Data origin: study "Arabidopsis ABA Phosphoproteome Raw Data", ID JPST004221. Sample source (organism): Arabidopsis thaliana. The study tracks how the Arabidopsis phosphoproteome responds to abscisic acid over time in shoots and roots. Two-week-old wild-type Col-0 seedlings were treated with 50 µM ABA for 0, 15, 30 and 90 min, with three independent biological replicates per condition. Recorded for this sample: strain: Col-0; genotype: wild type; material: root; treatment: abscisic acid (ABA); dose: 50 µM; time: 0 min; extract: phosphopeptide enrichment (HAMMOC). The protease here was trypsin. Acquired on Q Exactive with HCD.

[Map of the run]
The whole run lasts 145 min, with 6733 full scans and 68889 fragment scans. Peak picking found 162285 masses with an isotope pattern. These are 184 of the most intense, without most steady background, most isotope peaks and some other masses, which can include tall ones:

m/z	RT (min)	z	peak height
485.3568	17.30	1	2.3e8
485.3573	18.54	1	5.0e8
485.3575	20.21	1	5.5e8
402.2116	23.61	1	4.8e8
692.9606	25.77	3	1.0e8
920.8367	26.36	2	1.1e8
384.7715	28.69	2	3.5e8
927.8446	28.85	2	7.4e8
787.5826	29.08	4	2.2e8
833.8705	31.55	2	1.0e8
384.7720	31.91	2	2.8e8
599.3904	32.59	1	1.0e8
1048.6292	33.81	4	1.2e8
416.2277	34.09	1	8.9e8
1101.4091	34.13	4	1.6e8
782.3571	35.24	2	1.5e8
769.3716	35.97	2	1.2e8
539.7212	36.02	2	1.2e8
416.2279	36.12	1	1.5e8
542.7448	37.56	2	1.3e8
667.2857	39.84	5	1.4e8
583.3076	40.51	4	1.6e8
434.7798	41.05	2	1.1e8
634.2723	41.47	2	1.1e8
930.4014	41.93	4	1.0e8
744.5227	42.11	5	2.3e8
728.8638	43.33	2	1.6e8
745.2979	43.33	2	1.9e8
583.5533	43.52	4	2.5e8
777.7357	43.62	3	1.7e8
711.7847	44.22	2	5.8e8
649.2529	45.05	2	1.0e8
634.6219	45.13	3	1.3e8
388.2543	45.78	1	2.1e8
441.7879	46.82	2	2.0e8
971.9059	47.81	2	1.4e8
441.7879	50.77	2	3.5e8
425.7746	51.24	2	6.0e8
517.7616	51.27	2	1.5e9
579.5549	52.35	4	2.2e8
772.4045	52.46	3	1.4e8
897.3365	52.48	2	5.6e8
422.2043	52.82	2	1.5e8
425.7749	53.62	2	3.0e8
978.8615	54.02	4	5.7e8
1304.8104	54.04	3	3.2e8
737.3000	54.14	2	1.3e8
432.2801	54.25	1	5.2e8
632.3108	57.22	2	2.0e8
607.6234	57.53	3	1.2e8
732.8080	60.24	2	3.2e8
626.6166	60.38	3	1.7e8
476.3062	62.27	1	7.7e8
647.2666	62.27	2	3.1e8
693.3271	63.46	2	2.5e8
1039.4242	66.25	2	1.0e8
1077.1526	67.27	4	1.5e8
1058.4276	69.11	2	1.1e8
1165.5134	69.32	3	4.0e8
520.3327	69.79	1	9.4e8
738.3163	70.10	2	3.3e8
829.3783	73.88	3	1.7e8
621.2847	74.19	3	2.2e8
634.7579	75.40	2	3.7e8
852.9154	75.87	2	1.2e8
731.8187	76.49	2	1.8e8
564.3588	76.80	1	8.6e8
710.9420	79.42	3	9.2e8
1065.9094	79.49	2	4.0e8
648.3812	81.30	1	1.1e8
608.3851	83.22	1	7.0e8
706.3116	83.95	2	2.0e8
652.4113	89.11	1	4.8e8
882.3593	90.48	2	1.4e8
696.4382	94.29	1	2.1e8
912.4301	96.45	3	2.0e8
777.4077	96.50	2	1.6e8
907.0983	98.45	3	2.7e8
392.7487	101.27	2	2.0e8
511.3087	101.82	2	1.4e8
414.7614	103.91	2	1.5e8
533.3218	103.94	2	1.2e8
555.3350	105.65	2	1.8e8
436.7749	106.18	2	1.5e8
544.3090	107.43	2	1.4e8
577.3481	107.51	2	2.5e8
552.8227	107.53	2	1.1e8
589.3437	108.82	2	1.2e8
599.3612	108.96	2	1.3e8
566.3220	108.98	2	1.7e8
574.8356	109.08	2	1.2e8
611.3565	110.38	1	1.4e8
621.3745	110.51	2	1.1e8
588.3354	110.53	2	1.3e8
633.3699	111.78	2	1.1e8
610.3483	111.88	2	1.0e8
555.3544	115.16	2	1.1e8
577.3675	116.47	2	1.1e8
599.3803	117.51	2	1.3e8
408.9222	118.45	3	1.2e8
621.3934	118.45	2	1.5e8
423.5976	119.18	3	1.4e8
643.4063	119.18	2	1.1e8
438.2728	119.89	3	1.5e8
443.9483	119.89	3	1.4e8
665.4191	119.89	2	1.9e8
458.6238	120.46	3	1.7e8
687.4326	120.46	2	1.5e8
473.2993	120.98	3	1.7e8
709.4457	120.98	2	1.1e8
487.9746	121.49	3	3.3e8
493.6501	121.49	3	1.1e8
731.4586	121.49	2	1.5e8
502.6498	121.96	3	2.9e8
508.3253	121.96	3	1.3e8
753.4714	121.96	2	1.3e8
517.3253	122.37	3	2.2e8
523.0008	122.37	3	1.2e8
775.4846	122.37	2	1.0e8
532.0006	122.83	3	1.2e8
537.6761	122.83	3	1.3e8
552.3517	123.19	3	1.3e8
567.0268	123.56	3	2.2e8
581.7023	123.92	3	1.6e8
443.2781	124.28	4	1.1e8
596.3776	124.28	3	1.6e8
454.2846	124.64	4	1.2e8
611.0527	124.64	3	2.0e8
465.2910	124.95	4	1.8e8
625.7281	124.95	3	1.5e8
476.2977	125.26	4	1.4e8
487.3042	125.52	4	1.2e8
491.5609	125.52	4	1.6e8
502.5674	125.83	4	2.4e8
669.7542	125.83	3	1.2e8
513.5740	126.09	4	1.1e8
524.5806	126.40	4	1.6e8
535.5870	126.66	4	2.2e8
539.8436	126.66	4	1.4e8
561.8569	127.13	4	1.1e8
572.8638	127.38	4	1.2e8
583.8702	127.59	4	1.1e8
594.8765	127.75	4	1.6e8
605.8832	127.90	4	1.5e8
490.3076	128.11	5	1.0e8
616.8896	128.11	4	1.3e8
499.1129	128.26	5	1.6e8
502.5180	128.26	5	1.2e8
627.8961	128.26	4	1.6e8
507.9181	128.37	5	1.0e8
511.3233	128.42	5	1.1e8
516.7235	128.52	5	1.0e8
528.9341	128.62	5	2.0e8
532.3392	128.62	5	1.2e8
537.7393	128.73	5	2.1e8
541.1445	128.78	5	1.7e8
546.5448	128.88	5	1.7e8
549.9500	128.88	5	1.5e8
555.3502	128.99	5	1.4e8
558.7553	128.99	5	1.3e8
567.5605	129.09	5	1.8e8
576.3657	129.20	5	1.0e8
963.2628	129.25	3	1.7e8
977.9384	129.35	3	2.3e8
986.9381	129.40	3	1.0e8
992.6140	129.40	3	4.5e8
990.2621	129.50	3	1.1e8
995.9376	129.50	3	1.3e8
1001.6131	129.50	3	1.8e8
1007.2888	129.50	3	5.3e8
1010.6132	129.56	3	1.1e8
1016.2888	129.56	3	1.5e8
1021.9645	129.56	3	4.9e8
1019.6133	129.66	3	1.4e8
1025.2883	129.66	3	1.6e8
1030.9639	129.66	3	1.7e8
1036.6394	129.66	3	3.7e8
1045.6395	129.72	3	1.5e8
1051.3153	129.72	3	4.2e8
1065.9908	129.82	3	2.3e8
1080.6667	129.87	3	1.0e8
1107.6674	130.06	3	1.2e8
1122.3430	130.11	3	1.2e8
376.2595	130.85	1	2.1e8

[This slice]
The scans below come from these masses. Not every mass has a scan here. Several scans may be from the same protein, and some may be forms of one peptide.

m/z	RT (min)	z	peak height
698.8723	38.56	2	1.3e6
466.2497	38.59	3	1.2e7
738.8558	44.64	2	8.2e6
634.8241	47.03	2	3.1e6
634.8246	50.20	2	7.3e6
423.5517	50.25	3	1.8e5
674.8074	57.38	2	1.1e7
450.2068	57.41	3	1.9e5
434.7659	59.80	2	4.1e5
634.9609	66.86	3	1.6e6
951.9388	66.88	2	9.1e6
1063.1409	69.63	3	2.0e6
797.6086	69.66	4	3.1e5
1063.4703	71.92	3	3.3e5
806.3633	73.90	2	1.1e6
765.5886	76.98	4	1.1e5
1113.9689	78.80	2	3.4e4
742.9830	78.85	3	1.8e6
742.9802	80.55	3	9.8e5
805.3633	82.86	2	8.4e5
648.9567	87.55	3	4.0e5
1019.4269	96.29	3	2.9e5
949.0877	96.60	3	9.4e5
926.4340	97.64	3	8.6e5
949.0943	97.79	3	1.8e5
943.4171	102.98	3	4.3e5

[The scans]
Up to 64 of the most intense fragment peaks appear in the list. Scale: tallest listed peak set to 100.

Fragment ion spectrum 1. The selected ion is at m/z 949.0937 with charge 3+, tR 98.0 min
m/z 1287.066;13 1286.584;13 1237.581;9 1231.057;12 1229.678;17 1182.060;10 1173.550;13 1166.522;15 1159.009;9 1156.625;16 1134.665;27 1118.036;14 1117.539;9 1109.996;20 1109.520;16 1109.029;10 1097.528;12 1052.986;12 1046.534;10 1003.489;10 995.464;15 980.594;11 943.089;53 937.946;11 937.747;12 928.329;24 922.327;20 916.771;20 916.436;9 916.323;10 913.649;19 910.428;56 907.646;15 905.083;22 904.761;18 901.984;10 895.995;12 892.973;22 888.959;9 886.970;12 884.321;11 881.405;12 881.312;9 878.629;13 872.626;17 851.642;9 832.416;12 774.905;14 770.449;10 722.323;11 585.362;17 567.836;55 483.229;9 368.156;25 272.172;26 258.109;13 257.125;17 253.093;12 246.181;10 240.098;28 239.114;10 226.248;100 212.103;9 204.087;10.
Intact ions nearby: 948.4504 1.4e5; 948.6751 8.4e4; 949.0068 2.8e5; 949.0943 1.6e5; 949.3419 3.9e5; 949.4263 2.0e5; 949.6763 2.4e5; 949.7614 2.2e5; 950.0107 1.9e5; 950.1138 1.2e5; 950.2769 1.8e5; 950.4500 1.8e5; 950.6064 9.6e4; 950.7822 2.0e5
Peak assignments: 239.114 = b2-H2O, 240.098 = b2-NH3, 257.125 = b2, 272.172 = y2, 368.156 = b3-NH3, 483.229 = y8 2+, 722.323 = y6, 774.905 = y14-H3PO4 2+, 832.416 = y15-H3PO4 2+, 881.405 = y15 2+, 888.959 = y16-H3PO4 2+, 916.436 = p-H3PO4 3+, 916.771 = p-H3PO4 3+ 13C, 937.946 = y16 2+, 943.089 = p-H2O 3+, 995.464 = y17 2+, 1003.489 = y18-H3PO4 2+, 1046.534 = y9-H2O, 1109.520 = y19 2+, 1117.539 = y20-H3PO4 2+, 1118.036 = y20-H3PO4 2+ 13C, 1166.522 = y20 2+, 1182.060 = y21-H3PO4 2+, 1231.057 = y21 2+
Rank 1: QQQENNNDLDSFFNSVSRPSS[Phospho]VPR, probability 0.55; else QQQENNNDLDSFFNSVSRPS[Phospho]SVPR, probability 0.35
The peaks do not settle the modification site.
Protein: Auxilin-related protein 2 (At4g12770, Q0WQ57)

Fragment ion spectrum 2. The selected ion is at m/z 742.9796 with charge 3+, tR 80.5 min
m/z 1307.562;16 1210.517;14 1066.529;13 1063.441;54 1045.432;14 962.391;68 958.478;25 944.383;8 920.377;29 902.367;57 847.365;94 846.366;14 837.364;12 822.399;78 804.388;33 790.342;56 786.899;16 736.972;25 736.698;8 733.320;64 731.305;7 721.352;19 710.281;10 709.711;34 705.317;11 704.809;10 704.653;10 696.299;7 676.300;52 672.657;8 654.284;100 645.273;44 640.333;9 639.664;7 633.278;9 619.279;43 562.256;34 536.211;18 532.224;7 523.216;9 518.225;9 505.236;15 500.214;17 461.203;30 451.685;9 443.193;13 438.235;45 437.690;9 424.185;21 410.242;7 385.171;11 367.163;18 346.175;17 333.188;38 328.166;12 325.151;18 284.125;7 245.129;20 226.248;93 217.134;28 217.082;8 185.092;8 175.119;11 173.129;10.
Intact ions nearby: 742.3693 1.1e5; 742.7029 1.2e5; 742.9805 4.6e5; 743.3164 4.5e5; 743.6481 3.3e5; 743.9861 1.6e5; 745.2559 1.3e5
Peak assignments: 175.119 = y1, 185.092 = b2, 217.082 = TD internal, 217.134 = PF-CO internal, 245.129 = PF internal, 284.125 = PDA internal, 325.151 = b4-H3PO4, 328.166 = TPF-H2O internal, 333.188 = y3, 346.175 = TPF internal, 367.163 = y9 2+, 385.171 = PDAT internal, 424.185 = y11 2+, 438.235 = b5-H3PO4, 461.203 = PFTD internal, 505.236 = y5, 518.225 = PFTDG internal, 523.216 = y13-H2O 2+, 532.224 = y13 2+, 536.211 = b5, 562.256 = y6, 619.279 = y7, 645.273 = y15-H2O 2+, 654.284 = y15 2+, 676.300 = y8, 696.299 = y16-NH3 2+, 704.809 = y16 2+, 721.352 = b8-H3PO4, 733.320 = y9, 736.972 = p-H2O 3+, 790.342 = y10, 822.399 = b9-H3PO4, 837.364 = y19-H2O 2+, 846.366 = y19 2+, 847.365 = y11, 902.367 = b9-H2O, 920.377 = b9, 944.383 = y12-H2O, 962.391 = y12, 1045.432 = y13-H2O, 1063.441 = y13, 1066.529 = b11-H3PO4, 1210.517 = y14, 1307.562 = y15
Rank 1: SPAS[Phospho]LPDATPFTDGGGGGGGDTGR, probability 0.55; else S[Phospho]PASLPDATPFTDGGGGGGGDTGR, probability 0.45
The peaks do not settle the modification site.
Protein: AMP deaminase (AMPD, O80452)

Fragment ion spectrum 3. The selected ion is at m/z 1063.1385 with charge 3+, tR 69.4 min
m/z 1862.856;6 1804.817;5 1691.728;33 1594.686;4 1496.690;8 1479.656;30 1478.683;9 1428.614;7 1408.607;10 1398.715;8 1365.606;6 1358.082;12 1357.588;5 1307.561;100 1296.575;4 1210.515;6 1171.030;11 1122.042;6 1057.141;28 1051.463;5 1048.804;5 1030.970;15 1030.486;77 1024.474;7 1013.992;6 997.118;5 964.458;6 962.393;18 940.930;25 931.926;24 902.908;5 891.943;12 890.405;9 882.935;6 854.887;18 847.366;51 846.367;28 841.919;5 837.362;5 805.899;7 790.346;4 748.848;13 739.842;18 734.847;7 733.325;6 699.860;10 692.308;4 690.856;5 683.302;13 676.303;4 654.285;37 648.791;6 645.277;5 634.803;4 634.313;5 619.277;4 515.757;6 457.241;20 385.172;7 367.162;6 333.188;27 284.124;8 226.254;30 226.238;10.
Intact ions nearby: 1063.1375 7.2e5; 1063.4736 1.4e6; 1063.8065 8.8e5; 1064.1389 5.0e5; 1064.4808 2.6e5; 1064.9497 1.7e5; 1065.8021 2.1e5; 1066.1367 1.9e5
Peak assignments: 284.124 = PDA internal, 333.188 = y3, 367.162 = y9 2+, 385.172 = PDAT internal, 457.241 = b4, 515.757 = b9-H3PO4 2+, 619.277 = y7, 645.277 = y15-H2O 2+, 648.791 = b11 2+, 654.285 = y15 2+, 676.303 = y8, 683.302 = b12-H2O 2+, 692.308 = b12 2+, 699.860 = b13-H3PO4 2+, 733.325 = y9, 739.842 = b13-H2O 2+, 748.848 = b13 2+, 790.346 = y10, 805.899 = b15-H3PO4 2+, 837.362 = y19-H2O 2+, 846.367 = y19 2+, 847.366 = y11, 854.887 = b15 2+, 890.405 = b16 2+, 891.943 = b17-H3PO4 2+, 902.908 = y20 2+, 931.926 = b17-H2O 2+, 940.930 = b17 2+, 962.393 = y12, 1057.141 = p-H2O 3+, 1122.042 = b21-H3PO4 2+, 1171.030 = b21 2+, 1210.515 = y14, 1296.575 = b11, 1307.561 = y15, 1357.588 = y28-NH3 2+, 1358.082 = y28-NH3 2+ 13C, 1365.606 = b12-H2O, 1398.715 = b13-H3PO4, 1408.607 = y16, 1478.683 = b13-H2O, 1479.656 = y17, 1496.690 = b13, 1594.686 = y18, 1691.728 = y19, 1804.817 = y20, 1862.856 = b17-H2O
Rank 1: KVNDQYGRS[Phospho]PASLPDATPFTDGGGGGGGDTGR, probability 0.99
Protein: AMP deaminase (AMPD, O80452)

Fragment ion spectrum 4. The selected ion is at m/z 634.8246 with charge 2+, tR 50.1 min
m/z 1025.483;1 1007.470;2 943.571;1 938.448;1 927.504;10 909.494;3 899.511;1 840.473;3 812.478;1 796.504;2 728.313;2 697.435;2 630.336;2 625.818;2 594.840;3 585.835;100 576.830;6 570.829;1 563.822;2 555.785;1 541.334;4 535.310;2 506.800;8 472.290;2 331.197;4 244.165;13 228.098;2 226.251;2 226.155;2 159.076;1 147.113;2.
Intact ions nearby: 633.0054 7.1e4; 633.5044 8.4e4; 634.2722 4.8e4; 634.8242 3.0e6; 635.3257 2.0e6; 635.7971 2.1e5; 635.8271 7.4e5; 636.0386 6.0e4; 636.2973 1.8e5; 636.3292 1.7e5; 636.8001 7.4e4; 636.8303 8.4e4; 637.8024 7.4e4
Peak assignments: 147.113 = y1, 159.076 = b2, 226.155 = y2-H2O, 228.098 = b3-H3PO4, 244.165 = y2, 331.197 = y3, 472.290 = y8 2+, 506.800 = y9-H3PO4 2+, 535.310 = y10-H3PO4 2+, 541.334 = y5, 555.785 = y9 2+, 585.835 = p-H3PO4 2+, 625.818 = p-H2O 2+, 630.336 = b6-H3PO4, 697.435 = y6, 728.313 = b6, 796.504 = y7, 840.473 = b8-H3PO4, 927.504 = b9-H3PO4, 938.448 = b8, 943.571 = y8, 1007.470 = b9-H2O, 1025.483 = b9
Rank 1: TGS[Phospho]FVRPISPK, probability 0.99
Protein: AMP deaminase (AMPD, O80452)

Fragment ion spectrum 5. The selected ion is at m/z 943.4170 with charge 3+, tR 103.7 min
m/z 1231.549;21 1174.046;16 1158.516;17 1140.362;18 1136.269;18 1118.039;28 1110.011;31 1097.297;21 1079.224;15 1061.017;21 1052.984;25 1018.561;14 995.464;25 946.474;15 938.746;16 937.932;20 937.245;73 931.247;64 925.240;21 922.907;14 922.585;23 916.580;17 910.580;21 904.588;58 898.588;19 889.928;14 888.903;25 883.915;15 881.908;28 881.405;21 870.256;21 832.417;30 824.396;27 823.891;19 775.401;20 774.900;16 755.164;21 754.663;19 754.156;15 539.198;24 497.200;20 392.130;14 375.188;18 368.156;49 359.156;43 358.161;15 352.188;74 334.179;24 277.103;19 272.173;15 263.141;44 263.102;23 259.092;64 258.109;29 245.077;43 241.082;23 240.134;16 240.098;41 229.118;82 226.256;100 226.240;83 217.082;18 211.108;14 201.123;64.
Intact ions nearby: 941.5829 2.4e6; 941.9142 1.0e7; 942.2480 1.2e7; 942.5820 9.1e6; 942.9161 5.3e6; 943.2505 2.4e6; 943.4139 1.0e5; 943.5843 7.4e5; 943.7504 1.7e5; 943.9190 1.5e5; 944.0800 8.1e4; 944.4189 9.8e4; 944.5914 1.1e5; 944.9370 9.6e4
Peak assignments: 240.098 = b2, 272.173 = y2, 368.156 = b3, 497.200 = b4, 774.900 = y14-H3PO4 2+, 775.401 = y14-H3PO4 2+ 13C, 823.891 = y14 2+, 824.396 = y14 2+ 13C, 832.417 = y15-H3PO4 2+, 881.405 = y15 2+, 881.908 = y15 2+ 13C, 937.932 = y16 2+, 946.474 = y17-H3PO4 2+, 995.464 = y17 2+
Rank 1: [Gln->pyro-Glu]-QQQENNNDLDS[Phospho]FFNSVSRPSSVPR, probability 0.20; else [Gln->pyro-Glu]-QQQENNNDLDSFFNSVSRPSS[Phospho]VPR, probability 0.20; else [Gln->pyro-Glu]-QQQENNNDLDSFFNSVSRPS[Phospho]SVPR, probability 0.15; else [Gln->pyro-Glu]-QQQENNNDLDSFFNS[Phospho]VSRPSSVPR, probability 0.15
The peaks do not settle the modification site.
Protein: Auxilin-related protein 2 (At4g12770, Q0WQ57), if the peptide is right

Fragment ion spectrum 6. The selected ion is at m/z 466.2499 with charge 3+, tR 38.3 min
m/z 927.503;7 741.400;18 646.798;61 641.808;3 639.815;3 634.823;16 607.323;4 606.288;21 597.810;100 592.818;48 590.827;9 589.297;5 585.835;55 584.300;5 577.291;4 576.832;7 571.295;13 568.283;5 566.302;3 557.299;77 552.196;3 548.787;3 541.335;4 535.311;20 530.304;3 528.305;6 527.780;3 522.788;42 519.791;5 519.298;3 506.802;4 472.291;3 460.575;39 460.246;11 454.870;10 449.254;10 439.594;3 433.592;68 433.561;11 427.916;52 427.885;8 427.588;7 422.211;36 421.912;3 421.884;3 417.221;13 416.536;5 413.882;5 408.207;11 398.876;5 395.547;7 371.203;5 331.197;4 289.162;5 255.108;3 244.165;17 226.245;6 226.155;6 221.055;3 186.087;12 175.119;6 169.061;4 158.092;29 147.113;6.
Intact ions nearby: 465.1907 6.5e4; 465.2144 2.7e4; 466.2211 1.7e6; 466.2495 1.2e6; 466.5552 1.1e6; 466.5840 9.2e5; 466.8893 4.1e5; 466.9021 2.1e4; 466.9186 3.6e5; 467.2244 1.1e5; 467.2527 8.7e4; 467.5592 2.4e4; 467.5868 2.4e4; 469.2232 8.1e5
Compared with scan 4, the neutral mass is about 128.09 Da heavier. Shared peaks include scan 4's y1, y2, y3, y5 and y8 2+.
Peak assignments: 147.113 = y1, 226.155 = y2-H2O, 244.165 = y2, 331.197 = y3, 433.592 = p-H3PO4 3+, 460.246 = p-H2O 3+, 460.575 = p-NH3 3+, 472.291 = y8 2+, 506.802 = y9-H3PO4 2+, 528.305 = b10-H3PO4 2+, 535.311 = y10-H3PO4 2+, 541.335 = y5, 568.283 = b10-H2O 2+, 576.832 = b11-H3PO4 2+, 577.291 = b10 2+, 584.300 = y10 2+, 585.835 = y11-H3PO4 2+, 634.823 = y11 2+
Rank 1: KTGS[Phospho]FVRPISPK, probability 0.99
Protein: AMP deaminase (AMPD, O80452)

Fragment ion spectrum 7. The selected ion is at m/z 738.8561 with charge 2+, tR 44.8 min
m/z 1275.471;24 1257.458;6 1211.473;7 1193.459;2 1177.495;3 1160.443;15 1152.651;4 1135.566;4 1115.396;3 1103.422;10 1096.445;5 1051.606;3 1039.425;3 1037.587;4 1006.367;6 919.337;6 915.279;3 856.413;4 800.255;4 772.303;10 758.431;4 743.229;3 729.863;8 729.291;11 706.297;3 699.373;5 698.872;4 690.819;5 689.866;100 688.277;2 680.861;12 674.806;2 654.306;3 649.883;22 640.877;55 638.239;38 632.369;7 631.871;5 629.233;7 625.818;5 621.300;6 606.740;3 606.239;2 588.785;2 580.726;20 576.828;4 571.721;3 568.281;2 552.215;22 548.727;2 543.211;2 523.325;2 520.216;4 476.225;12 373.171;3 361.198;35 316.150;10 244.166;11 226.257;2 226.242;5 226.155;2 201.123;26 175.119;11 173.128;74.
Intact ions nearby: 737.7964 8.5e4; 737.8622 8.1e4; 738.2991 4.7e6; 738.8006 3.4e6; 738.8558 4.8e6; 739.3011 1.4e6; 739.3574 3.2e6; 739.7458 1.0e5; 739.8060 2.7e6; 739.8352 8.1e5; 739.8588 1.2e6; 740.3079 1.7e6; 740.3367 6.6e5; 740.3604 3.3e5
Compared with scan 6, the neutral mass is about 79.97 Da heavier. Shared peaks include scan 6's y2. Shifted by that mass, divided by the ion's charge: scan 6's y5 to 621.300, y11 2+ to 674.806.
Peak assignments: 226.155 = y2-H2O, 244.166 = y2, 523.325 = y5-H3PO4, 568.281 = b10-H3PO4 2+, 621.300 = y5, 625.818 = y11-H3PO4 2+, 674.806 = y11 2+, 689.866 = p-H3PO4 2+, 729.863 = p-H2O 2+, 758.431 = b7-H3PO4, 856.413 = b7, 1135.566 = b10-H3PO4
Rank 1: KT[Phospho]GSFVRPIS[Phospho]PK, probability 0.75; else KTGS[Phospho]FVRPIS[Phospho]PK, probability 0.15
The peaks do not settle the modification site.
Protein: AMP deaminase (AMPD, O80452)

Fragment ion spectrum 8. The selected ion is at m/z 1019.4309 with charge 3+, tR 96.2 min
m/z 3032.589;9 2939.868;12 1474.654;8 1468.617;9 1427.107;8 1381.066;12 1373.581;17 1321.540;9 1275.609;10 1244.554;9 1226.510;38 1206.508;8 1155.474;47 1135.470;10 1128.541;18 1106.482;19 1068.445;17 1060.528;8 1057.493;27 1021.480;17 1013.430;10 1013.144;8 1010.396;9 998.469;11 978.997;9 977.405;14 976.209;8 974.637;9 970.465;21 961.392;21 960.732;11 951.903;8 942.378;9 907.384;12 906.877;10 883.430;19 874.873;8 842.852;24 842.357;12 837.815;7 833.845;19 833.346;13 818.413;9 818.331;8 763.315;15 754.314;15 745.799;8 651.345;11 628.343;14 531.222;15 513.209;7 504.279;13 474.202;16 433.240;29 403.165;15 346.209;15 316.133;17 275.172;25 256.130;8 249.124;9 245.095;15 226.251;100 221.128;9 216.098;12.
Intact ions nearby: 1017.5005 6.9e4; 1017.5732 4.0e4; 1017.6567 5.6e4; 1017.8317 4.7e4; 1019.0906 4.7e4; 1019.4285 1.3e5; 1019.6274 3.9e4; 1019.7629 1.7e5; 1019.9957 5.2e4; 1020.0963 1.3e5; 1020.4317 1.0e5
Peak assignments: 216.098 = SQ internal, 221.128 = TF-CO internal, 245.095 = PM[Oxidation] internal, 249.124 = TF internal, 256.130 = b3, 275.172 = y3, 316.133 = APM[Oxidation] internal, 346.209 = y4, 403.165 = b4, 433.240 = y5, 474.202 = b5, 504.279 = y6, 531.222 = PM[Oxidation]ASQ internal, 651.345 = y7, 883.430 = y9-H3PO4, 970.465 = y10-H3PO4, 977.405 = b10, 1013.430 = p-H2O 3+, 1057.493 = y11-H3PO4, 1068.445 = y10, 1128.541 = y12-H3PO4, 1135.470 = b12, 1155.474 = y11, 1206.508 = b13, 1226.510 = y12, 1275.609 = y13-H3PO4, 1321.540 = b14, 1373.581 = y13, 1468.617 = b15
Rank 1: SAPM[Oxidation]ASQSNSSAADFNTFASSYS[Phospho]FASAAGK, probability 0.95
Protein: Auxilin-related protein 2 (At4g12770, Q0WQ57)

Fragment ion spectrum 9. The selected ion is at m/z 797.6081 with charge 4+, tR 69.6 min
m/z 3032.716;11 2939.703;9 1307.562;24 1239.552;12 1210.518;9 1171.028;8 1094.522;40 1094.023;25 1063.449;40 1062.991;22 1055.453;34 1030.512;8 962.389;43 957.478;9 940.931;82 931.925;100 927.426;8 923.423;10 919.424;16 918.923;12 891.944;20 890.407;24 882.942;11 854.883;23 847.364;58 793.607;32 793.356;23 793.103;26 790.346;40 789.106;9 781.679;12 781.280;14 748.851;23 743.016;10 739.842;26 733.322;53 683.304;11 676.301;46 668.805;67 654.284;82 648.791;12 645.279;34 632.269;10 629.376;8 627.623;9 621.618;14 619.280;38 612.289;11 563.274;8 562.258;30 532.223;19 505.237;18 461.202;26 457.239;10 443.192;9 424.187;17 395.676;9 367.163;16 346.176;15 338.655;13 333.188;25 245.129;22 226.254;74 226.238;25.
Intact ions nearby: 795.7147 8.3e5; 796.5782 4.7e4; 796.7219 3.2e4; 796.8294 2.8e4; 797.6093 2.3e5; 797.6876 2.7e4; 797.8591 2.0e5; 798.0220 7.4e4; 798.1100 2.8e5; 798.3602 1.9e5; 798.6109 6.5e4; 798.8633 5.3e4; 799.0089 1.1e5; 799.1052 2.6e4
Same neutral mass as scan 3, in a different charge state and at about the same time. The peaks in common include that scan's y9, y9 2+, y10, y11, y12, y14, y15 and y15 2+.
Peak assignments: 245.129 = PF internal, 333.188 = y3, 338.655 = y8 2+, 346.176 = TPF internal, 367.163 = y9 2+, 395.676 = y10 2+, 424.187 = y11 2+, 457.239 = b4, 461.202 = PFTD internal, 505.237 = y5, 532.223 = y13 2+, 562.258 = y6, 619.280 = y7, 627.623 = b17 3+, 645.279 = y15-H2O 2+, 648.791 = b11 2+, 654.284 = y15 2+, 676.301 = y8, 683.304 = b12-H2O 2+, 733.322 = y9, 739.842 = b13-H2O 2+, 748.851 = b13 2+, 790.346 = y10, 793.103 = p-H2O 4+, 793.356 = p-NH3 4+, 793.607 = p-NH3 4+ 13C, 847.364 = y11, 854.883 = b15 2+, 890.407 = b16 2+, 891.944 = b17-H3PO4 2+, 931.925 = b17-H2O 2+, 940.931 = b17 2+, 962.389 = y12, 1030.512 = b9-H3PO4, 1062.991 = b19 2+, 1063.449 = y13, 1171.028 = b21 2+, 1210.518 = y14, 1307.562 = y15
Rank 1: KVNDQYGRS[Phospho]PASLPDATPFTDGGGGGGGDTGR, probability 0.95
Protein: AMP deaminase (AMPD, O80452)

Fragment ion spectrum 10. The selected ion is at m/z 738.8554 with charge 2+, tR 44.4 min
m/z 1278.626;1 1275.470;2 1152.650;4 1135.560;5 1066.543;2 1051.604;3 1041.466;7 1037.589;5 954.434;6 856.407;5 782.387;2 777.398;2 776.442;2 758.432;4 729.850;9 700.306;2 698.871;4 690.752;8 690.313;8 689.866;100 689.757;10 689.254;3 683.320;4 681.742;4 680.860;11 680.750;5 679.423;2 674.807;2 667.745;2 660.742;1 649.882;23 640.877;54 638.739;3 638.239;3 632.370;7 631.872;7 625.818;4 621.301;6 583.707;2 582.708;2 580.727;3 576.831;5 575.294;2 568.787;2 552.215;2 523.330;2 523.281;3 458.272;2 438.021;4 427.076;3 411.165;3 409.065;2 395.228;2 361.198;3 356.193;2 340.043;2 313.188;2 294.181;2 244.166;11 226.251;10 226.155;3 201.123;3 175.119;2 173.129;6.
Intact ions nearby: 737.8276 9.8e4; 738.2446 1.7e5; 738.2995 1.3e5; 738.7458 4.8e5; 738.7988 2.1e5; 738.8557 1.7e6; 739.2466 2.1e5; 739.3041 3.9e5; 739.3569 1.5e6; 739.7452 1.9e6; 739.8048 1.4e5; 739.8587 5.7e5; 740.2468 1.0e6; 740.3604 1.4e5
Relative to scan 6, the neutral mass is about 79.97 Da heavier. The peaks in common include scan 6's y2. Moved by the same mass, divided by the ion's charge: that scan's y3 to 411.165, y5 to 621.301, y11 2+ to 674.807.
Peak assignments: 226.155 = y2-H2O, 244.166 = y2, 313.188 = y3-H3PO4, 356.193 = b4-H3PO4, 411.165 = y3, 575.294 = y10-H3PO4 2+, 621.301 = y5, 625.818 = y11-H3PO4 2+, 674.807 = y11 2+, 679.423 = y6-H3PO4, 689.866 = p-H3PO4 2+, 700.306 = b6, 729.850 = p-H2O 2+, 758.432 = b7-H3PO4, 777.398 = y6, 856.407 = b7, 1066.543 = b9, 1135.560 = b10-H3PO4
Rank 1: KTGS[Phospho]FVRPIS[Phospho]PK, probability 0.90; else KT[Phospho]GSFVRPIS[Phospho]PK, probability 0.10
The peaks do not settle the modification site.
Protein: AMP deaminase (AMPD, O80452)

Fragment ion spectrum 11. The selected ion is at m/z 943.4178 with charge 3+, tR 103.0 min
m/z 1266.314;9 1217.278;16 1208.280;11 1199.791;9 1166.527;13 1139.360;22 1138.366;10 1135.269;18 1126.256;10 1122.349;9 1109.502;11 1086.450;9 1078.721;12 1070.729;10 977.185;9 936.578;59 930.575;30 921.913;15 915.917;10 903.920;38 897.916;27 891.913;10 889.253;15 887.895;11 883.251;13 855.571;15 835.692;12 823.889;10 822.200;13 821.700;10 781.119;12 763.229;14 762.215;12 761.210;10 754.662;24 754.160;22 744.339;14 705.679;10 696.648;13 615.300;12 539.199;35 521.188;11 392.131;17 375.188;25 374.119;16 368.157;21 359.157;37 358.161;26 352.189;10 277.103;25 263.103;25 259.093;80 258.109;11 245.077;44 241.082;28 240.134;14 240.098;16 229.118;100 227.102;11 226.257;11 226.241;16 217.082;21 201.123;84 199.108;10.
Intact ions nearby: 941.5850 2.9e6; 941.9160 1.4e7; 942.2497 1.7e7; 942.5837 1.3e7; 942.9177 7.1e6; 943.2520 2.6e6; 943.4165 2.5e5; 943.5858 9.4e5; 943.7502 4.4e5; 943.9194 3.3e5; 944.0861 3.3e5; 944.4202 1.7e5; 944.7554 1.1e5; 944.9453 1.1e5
Peak assignments: 240.098 = b2, 368.157 = b3, 823.889 = y14 2+, 1109.502 = y19 2+, 1166.527 = y20 2+
Rank 1: [Gln->pyro-Glu]-QQQENNNDLDSFFNS[Phospho]VSRPSSVPR, probability 0.15; else [Gln->pyro-Glu]-QQQENNNDLDSFFNSVSRPSS[Phospho]VPR, probability 0.10; else [Gln->pyro-Glu]-QQQENNNDLDSFFNSVS[Phospho]RPSSVPR, probability 0.10; else [Gln->pyro-Glu]-QQQENNNDLDS[Phospho]FFNSVSRPSSVPR, probability 0.10
The peaks do not settle the modification site.
Protein: Auxilin-related protein 2 (At4g12770, Q0WQ57), if the peptide is right

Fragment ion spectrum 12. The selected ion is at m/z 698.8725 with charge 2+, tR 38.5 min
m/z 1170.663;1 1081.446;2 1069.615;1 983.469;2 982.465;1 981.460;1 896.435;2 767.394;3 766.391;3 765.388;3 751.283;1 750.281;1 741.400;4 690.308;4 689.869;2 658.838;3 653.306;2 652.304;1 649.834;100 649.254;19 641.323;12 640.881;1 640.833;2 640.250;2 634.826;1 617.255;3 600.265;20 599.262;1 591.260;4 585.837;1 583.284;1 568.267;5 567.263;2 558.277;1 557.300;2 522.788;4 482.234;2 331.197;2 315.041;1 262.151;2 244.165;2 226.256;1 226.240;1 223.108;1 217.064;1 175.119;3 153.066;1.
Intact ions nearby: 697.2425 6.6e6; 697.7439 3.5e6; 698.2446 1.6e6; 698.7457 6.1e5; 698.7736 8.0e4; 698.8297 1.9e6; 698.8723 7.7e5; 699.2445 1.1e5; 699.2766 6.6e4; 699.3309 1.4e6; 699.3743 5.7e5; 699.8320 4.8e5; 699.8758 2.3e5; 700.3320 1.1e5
The same neutral mass as scan 6, in a different charge state and at about the same time. Shared peaks include scan 6's y2, y3 and y11 2+.
Peak assignments: 244.165 = y2, 331.197 = y3, 585.837 = y11-H3PO4 2+, 634.826 = y11 2+, 689.869 = p-H2O 2+, 1069.615 = y10-H3PO4, 1170.663 = y11-H3PO4
Rank 1: KTGS[Phospho]FVRPISPK, probability 0.60; else KT[Phospho]GSFVRPISPK, probability 0.20; else KTGSFVRPIS[Phospho]PK, probability 0.10
The peaks do not settle the modification site.
Protein: AMP deaminase (AMPD, O80452)

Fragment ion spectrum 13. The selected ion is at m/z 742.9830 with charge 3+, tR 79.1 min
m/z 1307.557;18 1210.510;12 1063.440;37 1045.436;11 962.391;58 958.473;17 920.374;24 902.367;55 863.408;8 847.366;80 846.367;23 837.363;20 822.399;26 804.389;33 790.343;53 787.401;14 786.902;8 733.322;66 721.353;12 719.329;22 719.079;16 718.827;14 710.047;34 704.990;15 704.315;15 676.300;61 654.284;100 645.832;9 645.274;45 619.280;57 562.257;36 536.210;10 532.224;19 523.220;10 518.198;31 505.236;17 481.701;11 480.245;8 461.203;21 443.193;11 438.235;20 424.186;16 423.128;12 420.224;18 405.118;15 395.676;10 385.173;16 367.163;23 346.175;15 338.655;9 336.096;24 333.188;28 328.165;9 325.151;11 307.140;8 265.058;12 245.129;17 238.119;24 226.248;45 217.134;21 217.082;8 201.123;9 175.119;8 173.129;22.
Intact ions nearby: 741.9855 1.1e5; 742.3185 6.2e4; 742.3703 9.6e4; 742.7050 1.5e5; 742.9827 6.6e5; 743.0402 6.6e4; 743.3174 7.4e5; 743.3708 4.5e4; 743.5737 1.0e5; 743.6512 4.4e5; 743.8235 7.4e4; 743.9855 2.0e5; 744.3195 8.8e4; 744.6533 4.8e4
Compared with scan 3, this peptide measures about 960.47 Da lighter. Recurring here: scan 3's y9 2+, y10, y11, y12, y14, y15, y15 2+ and y19 2+.
Peak assignments: 173.129 = SL-CO internal, 175.119 = y1, 201.123 = SL internal, 217.082 = TD internal, 217.134 = PF-CO internal, 238.119 = b3-H3PO4, 245.129 = PF internal, 265.058 = b2, 325.151 = b4-H3PO4, 328.165 = TPF-H2O internal, 333.188 = y3, 336.096 = b3, 338.655 = y8 2+, 346.175 = TPF internal, 367.163 = y9 2+, 385.173 = PDAT internal, 395.676 = y10 2+, 405.118 = b4-H2O, 423.128 = b4, 424.186 = y11 2+, 438.235 = b5-H3PO4, 461.203 = PFTD internal, 481.701 = y12 2+, 505.236 = y5, 518.198 = b5-H2O, 523.220 = y13-H2O 2+, 532.224 = y13 2+, 536.210 = b5, 562.257 = y6, 619.280 = y7, 645.274 = y15-H2O 2+, 654.284 = y15 2+, 676.300 = y8, 721.353 = b8-H3PO4, 733.322 = y9, 790.343 = y10, 822.399 = b9-H3PO4, 837.363 = y19-H2O 2+, 846.367 = y19 2+, 847.366 = y11, 902.367 = b9-H2O, 920.374 = b9, 962.391 = y12, 1045.436 = y13-H2O, 1063.440 = y13, 1210.510 = y14, 1307.557 = y15
Rank 1: S[Phospho]PASLPDATPFTDGGGGGGGDTGR, probability 0.95
Protein: AMP deaminase (AMPD, O80452)

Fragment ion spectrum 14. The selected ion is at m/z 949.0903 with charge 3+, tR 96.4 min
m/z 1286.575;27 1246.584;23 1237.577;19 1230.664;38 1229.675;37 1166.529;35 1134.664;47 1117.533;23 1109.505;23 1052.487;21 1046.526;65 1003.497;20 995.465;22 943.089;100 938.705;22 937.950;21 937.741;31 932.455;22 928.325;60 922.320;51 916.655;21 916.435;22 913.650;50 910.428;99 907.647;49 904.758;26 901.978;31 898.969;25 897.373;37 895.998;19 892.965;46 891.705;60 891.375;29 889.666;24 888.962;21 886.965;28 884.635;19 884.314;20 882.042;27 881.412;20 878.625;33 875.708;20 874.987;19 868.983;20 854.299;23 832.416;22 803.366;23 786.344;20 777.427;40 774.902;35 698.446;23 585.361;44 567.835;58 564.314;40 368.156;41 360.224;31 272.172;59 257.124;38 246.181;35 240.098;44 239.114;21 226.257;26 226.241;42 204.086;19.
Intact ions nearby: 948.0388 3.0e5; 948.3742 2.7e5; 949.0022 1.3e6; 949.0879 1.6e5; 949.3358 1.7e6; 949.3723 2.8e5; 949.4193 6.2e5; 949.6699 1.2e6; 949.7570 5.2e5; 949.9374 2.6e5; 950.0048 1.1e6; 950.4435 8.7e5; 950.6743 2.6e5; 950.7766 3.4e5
Peak assignments: 239.114 = b2-H2O, 240.098 = b2-NH3, 257.124 = b2, 272.172 = y2, 368.156 = b3-NH3, 774.902 = y14-H3PO4 2+, 832.416 = y15-H3PO4 2+, 881.412 = y15 2+, 888.962 = y16-H3PO4 2+, 916.435 = p-H3PO4 3+, 937.950 = y16 2+, 943.089 = p-H2O 3+, 995.465 = y17 2+, 1003.497 = y18-H3PO4 2+, 1046.526 = y9-H2O, 1052.487 = y18 2+, 1109.505 = y19 2+, 1117.533 = y20-H3PO4 2+, 1166.529 = y20 2+, 1286.575 = y22-NH3 2+
Rank 1: QQQENNNDLDSFFNSVSRPSS[Phospho]VPR, probability 0.20; else QQQENNNDLDSFFNSVSRPS[Phospho]SVPR, probability 0.20; else QQQENNNDLDS[Phospho]FFNSVSRPSSVPR, probability 0.15; else QQQENNNDLDSFFNSVS[Phospho]RPSSVPR, probability 0.15
The peaks do not settle the modification site.
Protein: Auxilin-related protein 2 (At4g12770, Q0WQ57), if the peptide is right

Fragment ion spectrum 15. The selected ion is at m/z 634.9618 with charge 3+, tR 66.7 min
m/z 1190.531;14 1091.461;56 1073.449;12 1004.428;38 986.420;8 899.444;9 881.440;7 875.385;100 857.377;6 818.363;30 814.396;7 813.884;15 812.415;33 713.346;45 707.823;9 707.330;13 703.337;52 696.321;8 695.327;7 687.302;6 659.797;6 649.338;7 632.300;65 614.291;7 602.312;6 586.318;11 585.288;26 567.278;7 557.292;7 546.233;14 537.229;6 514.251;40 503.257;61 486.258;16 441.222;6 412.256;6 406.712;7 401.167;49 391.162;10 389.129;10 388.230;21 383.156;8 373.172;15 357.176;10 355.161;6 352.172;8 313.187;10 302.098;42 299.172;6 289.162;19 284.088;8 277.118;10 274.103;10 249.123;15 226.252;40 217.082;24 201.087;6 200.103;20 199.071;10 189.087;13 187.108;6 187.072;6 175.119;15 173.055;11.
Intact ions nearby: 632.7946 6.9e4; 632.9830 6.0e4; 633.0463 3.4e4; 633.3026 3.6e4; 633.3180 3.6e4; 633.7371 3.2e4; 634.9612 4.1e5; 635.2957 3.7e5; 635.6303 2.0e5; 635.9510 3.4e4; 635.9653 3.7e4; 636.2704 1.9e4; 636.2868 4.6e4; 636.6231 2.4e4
Peak assignments: 173.055 = GD internal, 175.119 = y1, 187.072 = GE internal, 187.108 = VS internal, 189.087 = SE-CO internal, 199.071 = SE-H2O internal, 200.103 = AQ internal, 201.087 = AE internal, 217.082 = SE internal, 274.103 = SEG internal, 284.088 = b3-NH3, 289.162 = y2, 299.172 = AQV internal, 302.098 = EGD internal, 313.187 = IAQ internal, 352.172 = y6 2+, 373.172 = VSEG internal, 383.156 = b4-NH3, 388.230 = y3, 389.129 = SEGD internal, 412.256 = VIAQ internal, 503.257 = y4, 537.229 = y10-H2O 2+, 546.233 = y10 2+, 567.278 = b6-NH3, 614.291 = y5-H2O, 632.300 = y5, 659.797 = y12 2+, 703.337 = y6, 818.363 = y7, 857.377 = y8-H2O, 875.385 = y8, 881.440 = b9-NH3, 986.420 = y9-H2O, 1004.428 = y9, 1073.449 = y10-H2O, 1091.461 = y10, 1190.531 = y11
Rank 1: NGEVIAQVSEGDAEDVNR as its M+1 isotope, probability 0.90
Protein: Aldehyde dehydrogenase family 2 member B7, mitochondrial (ALDH2B7, Q8S528)

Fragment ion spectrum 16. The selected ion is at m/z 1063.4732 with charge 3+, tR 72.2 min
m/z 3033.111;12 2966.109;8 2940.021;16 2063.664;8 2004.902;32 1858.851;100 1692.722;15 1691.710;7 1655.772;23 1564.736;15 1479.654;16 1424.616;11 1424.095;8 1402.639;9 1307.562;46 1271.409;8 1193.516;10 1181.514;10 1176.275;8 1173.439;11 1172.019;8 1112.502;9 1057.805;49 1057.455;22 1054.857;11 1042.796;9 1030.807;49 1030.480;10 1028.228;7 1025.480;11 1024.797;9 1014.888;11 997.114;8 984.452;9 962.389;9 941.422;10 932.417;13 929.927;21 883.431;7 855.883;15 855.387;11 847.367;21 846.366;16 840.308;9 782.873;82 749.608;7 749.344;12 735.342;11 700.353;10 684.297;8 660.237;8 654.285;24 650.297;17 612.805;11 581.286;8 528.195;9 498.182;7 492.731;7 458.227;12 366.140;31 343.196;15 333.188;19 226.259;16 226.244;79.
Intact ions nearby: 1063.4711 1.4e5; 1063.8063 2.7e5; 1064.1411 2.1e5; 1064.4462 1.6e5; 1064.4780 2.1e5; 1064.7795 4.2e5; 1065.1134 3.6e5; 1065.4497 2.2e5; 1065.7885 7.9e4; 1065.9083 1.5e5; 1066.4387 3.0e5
Compared with scan 9, the neutral mass is about 0.99 Da heavier. The peaks in common include scan 9's y3, y11, y12, y15 and y15 2+. Moved by the same mass, divided by the ion's charge: scan 9's b4 to 458.227, b13 2+ to 749.344, b15 2+ to 855.387, b17 2+ to 941.422.
Peak assignments: 333.188 = y3, 343.196 = b3, 458.227 = b4, 654.285 = y15 2+, 684.297 = b12-NH3 2+, 749.344 = b13 2+, 846.366 = y19 2+, 847.367 = y11, 855.387 = b15 2+, 855.883 = b15 2+ 13C, 932.417 = b17-H2O 2+, 941.422 = b17 2+, 962.389 = y12, 1030.480 = y23 2+, 1030.807 = p-H3PO4 3+, 1057.455 = p-H2O 3+, 1057.805 = p-NH3 3+, 1172.019 = y26-NH3 2+, 1307.562 = y15, 1479.654 = y17, 1691.710 = y19, 1692.722 = b15-NH3
Rank 1: KVN[Deamidated]DQY[Phospho]GRSPASLPDATPFTDGGGGGGGDTGR, probability 0.90
Protein: AMP deaminase (AMPD, O80452)

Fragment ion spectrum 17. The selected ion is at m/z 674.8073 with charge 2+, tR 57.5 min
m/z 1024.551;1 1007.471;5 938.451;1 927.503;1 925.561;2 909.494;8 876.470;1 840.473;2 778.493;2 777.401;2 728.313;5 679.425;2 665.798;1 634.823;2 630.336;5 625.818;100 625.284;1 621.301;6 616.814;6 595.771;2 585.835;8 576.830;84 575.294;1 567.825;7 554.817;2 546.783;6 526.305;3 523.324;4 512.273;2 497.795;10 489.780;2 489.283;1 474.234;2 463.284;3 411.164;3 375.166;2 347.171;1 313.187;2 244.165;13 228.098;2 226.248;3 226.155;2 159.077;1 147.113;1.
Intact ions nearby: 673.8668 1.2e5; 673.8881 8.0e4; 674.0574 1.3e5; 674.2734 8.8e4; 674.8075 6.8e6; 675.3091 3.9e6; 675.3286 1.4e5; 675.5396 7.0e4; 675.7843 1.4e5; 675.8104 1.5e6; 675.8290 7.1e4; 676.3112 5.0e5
Compared with scan 4, this peptide measures about 79.97 Da heavier. The peaks in common include scan 4's b2, b6, b8, y1 and y2. Moved by the same mass, divided by the ion's charge: that scan's y3 to 411.164, y5 to 621.301, y6 to 777.401, y7 to 876.470, y8 2+ to 512.273.
Peak assignments: 147.113 = y1, 159.077 = b2, 226.155 = y2-H2O, 228.098 = b3-H3PO4, 244.165 = y2, 313.187 = y3-H3PO4, 375.166 = b4-H3PO4, 411.164 = y3, 463.284 = y8-H3PO4 2+, 474.234 = b5-H3PO4, 512.273 = y8 2+, 523.324 = y5-H3PO4, 546.783 = y9-H3PO4 2+, 575.294 = y10-H3PO4 2+, 595.771 = y9 2+, 621.301 = y5, 625.818 = p-H3PO4 2+, 630.336 = b6-H3PO4, 665.798 = p-H2O 2+, 679.425 = y6-H3PO4, 728.313 = b6, 777.401 = y6, 778.493 = y7-H3PO4, 840.473 = b8-H3PO4, 876.470 = y7, 925.561 = y8-H3PO4, 938.451 = b8, 1007.471 = b9-H3PO4
Rank 1: TGS[Phospho]FVRPIS[Phospho]PK, probability 0.99
Protein: AMP deaminase (AMPD, O80452)

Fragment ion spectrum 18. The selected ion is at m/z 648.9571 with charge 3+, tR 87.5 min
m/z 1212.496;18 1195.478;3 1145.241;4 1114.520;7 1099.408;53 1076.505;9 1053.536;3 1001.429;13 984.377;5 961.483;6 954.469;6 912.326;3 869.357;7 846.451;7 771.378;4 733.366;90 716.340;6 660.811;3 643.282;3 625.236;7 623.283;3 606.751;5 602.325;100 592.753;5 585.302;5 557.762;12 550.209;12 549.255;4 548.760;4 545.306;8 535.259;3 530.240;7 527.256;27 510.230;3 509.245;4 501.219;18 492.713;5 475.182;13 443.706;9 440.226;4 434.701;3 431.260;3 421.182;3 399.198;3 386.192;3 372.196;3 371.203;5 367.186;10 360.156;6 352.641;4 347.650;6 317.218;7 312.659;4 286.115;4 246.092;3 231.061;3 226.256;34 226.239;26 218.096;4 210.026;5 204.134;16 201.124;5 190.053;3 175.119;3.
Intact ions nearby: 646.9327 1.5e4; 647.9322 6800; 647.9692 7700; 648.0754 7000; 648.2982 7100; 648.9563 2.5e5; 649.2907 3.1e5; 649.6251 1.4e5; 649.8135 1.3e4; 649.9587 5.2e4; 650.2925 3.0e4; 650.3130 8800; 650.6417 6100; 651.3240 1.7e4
Peak assignments: 204.134 = y2, 231.061 = DD internal, 286.115 = GNN internal, 312.659 = b6-H3PO4 2+, 317.218 = y3, 352.641 = b6-H2O 2+, 360.156 = PFD internal, 367.186 = y7 2+, 371.203 = b3, 386.192 = b7-H3PO4 2+, 399.198 = GNNL internal, 431.260 = y4, 440.226 = b4-H2O, 443.706 = b8-H3PO4 2+, 475.182 = PFDD internal, 501.219 = b9-H3PO4 2+, 527.256 = b5-H3PO4, 530.240 = y10-NH3 2+, 545.306 = y5, 550.209 = b9 2+, 557.762 = b10-H3PO4 2+, 585.302 = y6-NH3, 602.325 = y6, 606.751 = b10 2+, 623.283 = b11-H3PO4 2+, 625.236 = b5, 643.282 = p-NH3 3+, 660.811 = y12 2+, 716.340 = y7-NH3, 733.366 = y7, 771.378 = b7-H3PO4, 846.451 = y8, 869.357 = b7, 961.483 = y9, 984.377 = b8, 1001.429 = b9-H3PO4, 1076.505 = y10, 1099.408 = b9, 1114.520 = b10-H3PO4, 1195.478 = b10-NH3, 1212.496 = b10
Rank 1: KQNSS[Phospho]PFDDLMGNNLGK, probability 0.75; else KQNS[Phospho]SPFDDLMGNNLGK, probability 0.25
The peaks do not settle the modification site.
Protein: Auxilin-related protein 2 (At4g12770, Q0WQ57) (or a close relative)

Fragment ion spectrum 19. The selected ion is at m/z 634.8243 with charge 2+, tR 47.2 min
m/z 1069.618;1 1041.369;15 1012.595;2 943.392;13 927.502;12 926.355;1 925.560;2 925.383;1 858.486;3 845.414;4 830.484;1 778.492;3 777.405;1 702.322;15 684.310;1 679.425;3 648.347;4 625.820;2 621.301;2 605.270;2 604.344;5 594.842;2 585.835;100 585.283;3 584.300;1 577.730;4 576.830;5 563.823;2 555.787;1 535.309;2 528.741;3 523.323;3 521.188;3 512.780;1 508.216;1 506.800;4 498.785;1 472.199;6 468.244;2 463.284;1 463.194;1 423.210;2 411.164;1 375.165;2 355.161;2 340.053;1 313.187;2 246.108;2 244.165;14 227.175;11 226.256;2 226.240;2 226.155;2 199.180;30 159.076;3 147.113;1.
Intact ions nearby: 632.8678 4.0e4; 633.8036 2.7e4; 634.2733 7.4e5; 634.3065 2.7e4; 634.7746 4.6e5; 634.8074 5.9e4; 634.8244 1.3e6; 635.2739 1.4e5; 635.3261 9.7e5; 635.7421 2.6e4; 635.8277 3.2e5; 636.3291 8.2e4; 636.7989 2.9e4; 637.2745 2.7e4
The same precursor as scan 4, but 3 min earlier. A modification may sit on another residue here, which would move the fragments between the two sites. The peaks in common include scan 4's b2, y1, y2 and y9 2+.
Peak assignments: 147.113 = y1, 159.076 = b2, 226.155 = y2-H2O, 244.165 = y2, 246.108 = b3, 313.187 = y3-H3PO4, 375.165 = b4-H2O, 411.164 = y3, 463.284 = y8-H3PO4 2+, 506.800 = y9-H3PO4 2+, 512.780 = b10-H3PO4 2+, 523.323 = y5-H3PO4, 535.309 = y10-H3PO4 2+, 555.787 = y9 2+, 584.300 = y10 2+, 585.835 = p-H3PO4 2+, 621.301 = y5, 625.820 = p-H2O 2+, 648.347 = b6, 679.425 = y6-H3PO4, 777.405 = y6, 778.492 = y7-H3PO4, 830.484 = a8, 858.486 = b8, 925.560 = y8-H3PO4, 927.502 = b9-H3PO4, 1012.595 = y9-H3PO4, 1069.618 = y10-H3PO4
Rank 1: TGSFVRPIS[Phospho]PK, probability 0.99
Protein: AMP deaminase (AMPD, O80452)

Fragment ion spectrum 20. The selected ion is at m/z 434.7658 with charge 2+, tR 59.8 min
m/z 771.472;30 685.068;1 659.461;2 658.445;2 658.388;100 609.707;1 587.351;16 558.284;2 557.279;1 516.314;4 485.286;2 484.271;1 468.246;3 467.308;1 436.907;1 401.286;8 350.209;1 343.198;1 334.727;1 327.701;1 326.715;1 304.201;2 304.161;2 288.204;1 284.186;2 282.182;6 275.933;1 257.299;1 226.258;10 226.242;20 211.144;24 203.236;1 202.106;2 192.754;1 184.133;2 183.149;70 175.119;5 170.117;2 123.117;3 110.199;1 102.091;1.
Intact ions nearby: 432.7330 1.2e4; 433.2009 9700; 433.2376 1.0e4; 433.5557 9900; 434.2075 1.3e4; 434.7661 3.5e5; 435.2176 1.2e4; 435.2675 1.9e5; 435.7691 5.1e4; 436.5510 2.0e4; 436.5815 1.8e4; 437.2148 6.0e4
Peak assignments: 175.119 = y1, 183.149 = a2, 211.144 = b2, 282.182 = b3, 288.204 = y2, 401.286 = y3, 468.246 = b5, 516.314 = y4, 587.351 = y5, 658.388 = y6, 771.472 = y7
Rank 1: PIAADILR, probability 0.99
Protein: AMP deaminase (AMPD, O80452)

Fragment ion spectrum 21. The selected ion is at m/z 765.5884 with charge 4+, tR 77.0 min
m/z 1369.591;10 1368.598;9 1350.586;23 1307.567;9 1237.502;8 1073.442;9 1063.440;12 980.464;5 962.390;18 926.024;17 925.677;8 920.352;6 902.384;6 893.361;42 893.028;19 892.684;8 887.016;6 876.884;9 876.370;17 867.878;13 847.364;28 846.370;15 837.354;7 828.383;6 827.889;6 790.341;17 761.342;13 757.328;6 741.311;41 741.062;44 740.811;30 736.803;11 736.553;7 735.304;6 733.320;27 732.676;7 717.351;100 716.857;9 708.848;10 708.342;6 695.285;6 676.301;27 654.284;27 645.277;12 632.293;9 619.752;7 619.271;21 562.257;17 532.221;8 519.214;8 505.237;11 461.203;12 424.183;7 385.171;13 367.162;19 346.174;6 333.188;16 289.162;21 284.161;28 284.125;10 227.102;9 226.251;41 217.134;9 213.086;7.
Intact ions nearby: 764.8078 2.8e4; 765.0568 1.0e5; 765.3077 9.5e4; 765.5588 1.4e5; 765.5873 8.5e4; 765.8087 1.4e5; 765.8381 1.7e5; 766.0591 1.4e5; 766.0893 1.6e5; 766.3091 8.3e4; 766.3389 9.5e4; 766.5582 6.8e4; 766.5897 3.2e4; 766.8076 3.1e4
Against scan 3, this peptide measures about 128.07 Da lighter. Recurring here: that scan's y9, y9 2+, y10, y11, y12, y15, y15 2+ and y19 2+. Moved by the same mass, divided by the ion's charge: that scan's b13 to 1368.598 (b12 here), b17 2+ to 876.884 (b16 2+ here).
Peak assignments: 284.125 = PDA internal, 333.188 = y3, 346.174 = TPF internal, 367.162 = y9 2+, 385.171 = PDAT internal, 424.183 = y11 2+, 461.203 = PFTD internal, 505.237 = y5, 532.221 = y13 2+, 562.257 = y6, 619.271 = y7, 619.752 = b11-NH3 2+, 645.277 = y15-H2O 2+, 654.284 = y15 2+, 676.301 = y8, 733.320 = y9, 740.811 = y30 4+, 741.062 = y30 4+ 13C, 741.311 = y30 4+ 13C2, 790.341 = y10, 827.889 = b16-H3PO4 2+, 828.383 = b16-H3PO4 2+ 13C, 837.354 = y19-H2O 2+, 846.370 = y19 2+, 847.364 = y11, 867.878 = b16-H2O 2+, 876.884 = b16 2+, 962.390 = y12, 1063.440 = y13, 1237.502 = b11-H2O, 1307.567 = y15, 1350.586 = b12-H2O, 1368.598 = b12, 1369.591 = b12 13C
Rank 1: VNDQYGRS[Phospho]PASLPDATPFTDGGGGGGGDTGR, probability 0.80; else VNDQY[Phospho]GRSPASLPDATPFTDGGGGGGGDTGR, probability 0.05
The peaks do not settle the modification site.
Protein: AMP deaminase (AMPD, O80452)

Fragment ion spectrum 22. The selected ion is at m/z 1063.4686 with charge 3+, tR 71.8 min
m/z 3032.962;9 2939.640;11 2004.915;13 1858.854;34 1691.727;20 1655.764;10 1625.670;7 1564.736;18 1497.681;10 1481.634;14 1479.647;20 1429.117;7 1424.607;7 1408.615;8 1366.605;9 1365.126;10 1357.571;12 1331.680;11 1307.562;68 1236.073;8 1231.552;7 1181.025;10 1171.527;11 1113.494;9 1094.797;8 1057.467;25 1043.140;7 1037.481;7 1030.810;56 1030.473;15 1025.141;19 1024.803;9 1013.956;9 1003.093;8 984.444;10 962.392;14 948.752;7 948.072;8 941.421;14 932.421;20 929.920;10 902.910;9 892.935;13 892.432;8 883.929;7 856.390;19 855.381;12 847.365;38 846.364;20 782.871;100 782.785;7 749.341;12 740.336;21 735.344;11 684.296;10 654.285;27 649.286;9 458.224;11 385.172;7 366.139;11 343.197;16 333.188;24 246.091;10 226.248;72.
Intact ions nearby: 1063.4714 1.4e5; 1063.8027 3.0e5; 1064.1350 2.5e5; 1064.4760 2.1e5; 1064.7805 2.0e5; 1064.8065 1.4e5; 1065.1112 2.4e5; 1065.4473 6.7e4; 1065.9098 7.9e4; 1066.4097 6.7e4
The same precursor as scan 16 and at about the same time. Recurring here: that scan's y11, y12, y15, y15 2+, y17, y19, y19 2+ and y23 2+.
Peak assignments: 333.188 = y3, 343.197 = b3, 385.172 = PDAT internal, 458.224 = b4, 649.286 = b11 2+, 654.285 = y15 2+, 740.336 = y17 2+, 749.341 = b13 2+, 846.364 = y19 2+, 847.365 = y11, 855.381 = b15 2+, 902.910 = y20 2+, 932.421 = b17-H2O 2+, 941.421 = b17 2+, 962.392 = y12, 1030.473 = y23 2+, 1030.810 = p-H3PO4 3+, 1057.467 = p-H2O 3+, 1171.527 = b21 2+, 1307.562 = y15, 1357.571 = y28-NH3 2+, 1408.615 = y16, 1479.647 = y17, 1497.681 = b13, 1691.727 = y19
Rank 1: KVN[Deamidated]DQY[Phospho]GRSPASLPDATPFTDGGGGGGGDTGR, probability 0.90
Protein: AMP deaminase (AMPD, O80452)

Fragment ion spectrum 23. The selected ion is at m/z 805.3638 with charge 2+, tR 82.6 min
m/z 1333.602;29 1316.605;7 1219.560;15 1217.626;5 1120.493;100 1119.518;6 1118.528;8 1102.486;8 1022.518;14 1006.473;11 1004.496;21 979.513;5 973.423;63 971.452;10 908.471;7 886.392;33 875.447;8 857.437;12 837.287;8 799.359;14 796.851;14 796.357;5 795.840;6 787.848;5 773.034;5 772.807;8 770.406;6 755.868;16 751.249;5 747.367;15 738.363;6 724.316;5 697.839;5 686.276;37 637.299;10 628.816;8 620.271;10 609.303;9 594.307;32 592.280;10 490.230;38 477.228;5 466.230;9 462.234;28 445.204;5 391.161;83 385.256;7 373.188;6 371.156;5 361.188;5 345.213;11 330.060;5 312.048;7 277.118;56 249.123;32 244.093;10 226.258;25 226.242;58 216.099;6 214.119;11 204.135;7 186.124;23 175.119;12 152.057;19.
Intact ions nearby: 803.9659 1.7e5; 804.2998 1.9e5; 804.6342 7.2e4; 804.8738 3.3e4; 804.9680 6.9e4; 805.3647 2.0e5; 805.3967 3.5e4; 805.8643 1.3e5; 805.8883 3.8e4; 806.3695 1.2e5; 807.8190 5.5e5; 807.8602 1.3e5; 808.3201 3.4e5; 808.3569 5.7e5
Peak assignments: 186.124 = NV-CO internal, 214.119 = NV internal, 216.099 = EN-CO internal, 244.093 = EN internal, 249.123 = a2, 277.118 = b2, 345.213 = y3, 361.188 = NVF internal, 391.161 = b3, 462.234 = a4, 490.230 = b4, 609.303 = a5, 620.271 = b5-NH3, 637.299 = b5, 686.276 = y6, 796.357 = p-H2O 2+, 796.851 = p-NH3 2+, 799.359 = y7, 875.447 = y9-H3PO4, 886.392 = y8, 973.423 = y9, 1022.518 = y10-H3PO4, 1102.486 = y10-H2O, 1120.493 = y10, 1219.560 = y11, 1333.602 = y12
Rank 1: FENVFSSISSS[Phospho]PTK, probability 0.75; else FENVFSSISS[Phospho]SPTK, probability 0.10
The peaks do not settle the modification site.
Protein: Auxilin-related protein 2 (At4g12770, Q0WQ57) (or a close relative)

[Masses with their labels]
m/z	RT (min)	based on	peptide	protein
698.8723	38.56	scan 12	KTGS[Phospho]FVRPISPK (site uncertain)	AMPD
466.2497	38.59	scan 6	KTGS[Phospho]FVRPISPK	AMPD
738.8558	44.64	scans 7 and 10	KTGS[Phospho]FVRPIS[Phospho]PK (site uncertain)	AMPD
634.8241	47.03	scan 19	TGSFVRPIS[Phospho]PK	AMPD
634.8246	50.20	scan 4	TGS[Phospho]FVRPISPK	AMPD
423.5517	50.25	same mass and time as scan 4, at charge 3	TGS[Phospho]FVRPISPK	AMPD
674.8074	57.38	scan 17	TGS[Phospho]FVRPIS[Phospho]PK	AMPD
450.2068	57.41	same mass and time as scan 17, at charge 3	TGS[Phospho]FVRPIS[Phospho]PK	AMPD
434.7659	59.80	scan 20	PIAADILR	AMPD
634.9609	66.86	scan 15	NGEVIAQVSEGDAEDVNR as its M+1 isotope	ALDH2B7
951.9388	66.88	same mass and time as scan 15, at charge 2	NGEVIAQVSEGDAEDVNR as its M+1 isotope	ALDH2B7
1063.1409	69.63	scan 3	KVNDQYGRS[Phospho]PASLPDATPFTDGGGGGGGDTGR	AMPD
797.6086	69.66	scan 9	KVNDQYGRS[Phospho]PASLPDATPFTDGGGGGGGDTGR	AMPD
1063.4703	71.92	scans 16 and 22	KVN[Deamidated]DQY[Phospho]GRSPASLPDATPFTDGGGGGGGDTGR	AMPD
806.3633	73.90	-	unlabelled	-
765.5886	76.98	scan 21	VNDQYGRS[Phospho]PASLPDATPFTDGGGGGGGDTGR (site uncertain)	AMPD
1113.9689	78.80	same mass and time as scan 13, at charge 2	S[Phospho]PASLPDATPFTDGGGGGGGDTGR	AMPD
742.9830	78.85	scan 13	S[Phospho]PASLPDATPFTDGGGGGGGDTGR	AMPD
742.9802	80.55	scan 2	SPAS[Phospho]LPDATPFTDGGGGGGGDTGR (site uncertain)	AMPD
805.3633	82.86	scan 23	FENVFSSISSS[Phospho]PTK (site uncertain)	At4g12770 (or a close relative)
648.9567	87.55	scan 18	KQNSS[Phospho]PFDDLMGNNLGK (site uncertain)	At4g12770 (or a close relative)
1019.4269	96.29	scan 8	SAPM[Oxidation]ASQSNSSAADFNTFASSYS[Phospho]FASAAGK	At4g12770
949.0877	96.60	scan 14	QQQENNNDLDSFFNSVSRPSS[Phospho]VPR (only a guess)	At4g12770, if the peptide is right
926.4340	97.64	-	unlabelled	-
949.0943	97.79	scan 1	QQQENNNDLDSFFNSVSRPSS[Phospho]VPR (site uncertain)	At4g12770
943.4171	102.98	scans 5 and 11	[Gln->pyro-Glu]-QQQENNNDLDS[Phospho]FFNSVSRPSSVPR (only a guess)	At4g12770, if the peptide is right

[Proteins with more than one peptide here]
- Scans 1, 8, 18 and 23: 4 peptides of Auxilin-related protein 2 (At4g12770, Q0WQ57). These scans cover residues 20-49, 143-156, 159-175 and 657-680 of its 891 residues. 2 of the peptides could also come from a close relative. Scans 5, 11 and 14 may belong here too.
- Scans 2, 3, 4, 6, 7, 9, 10, 12, 13, 16, 17, 19, 20, 21 and 22: 6 peptides of AMP deaminase (AMPD, O80452). These scans cover residues 65-96, 131-142 and 215-222 of its 839 residues.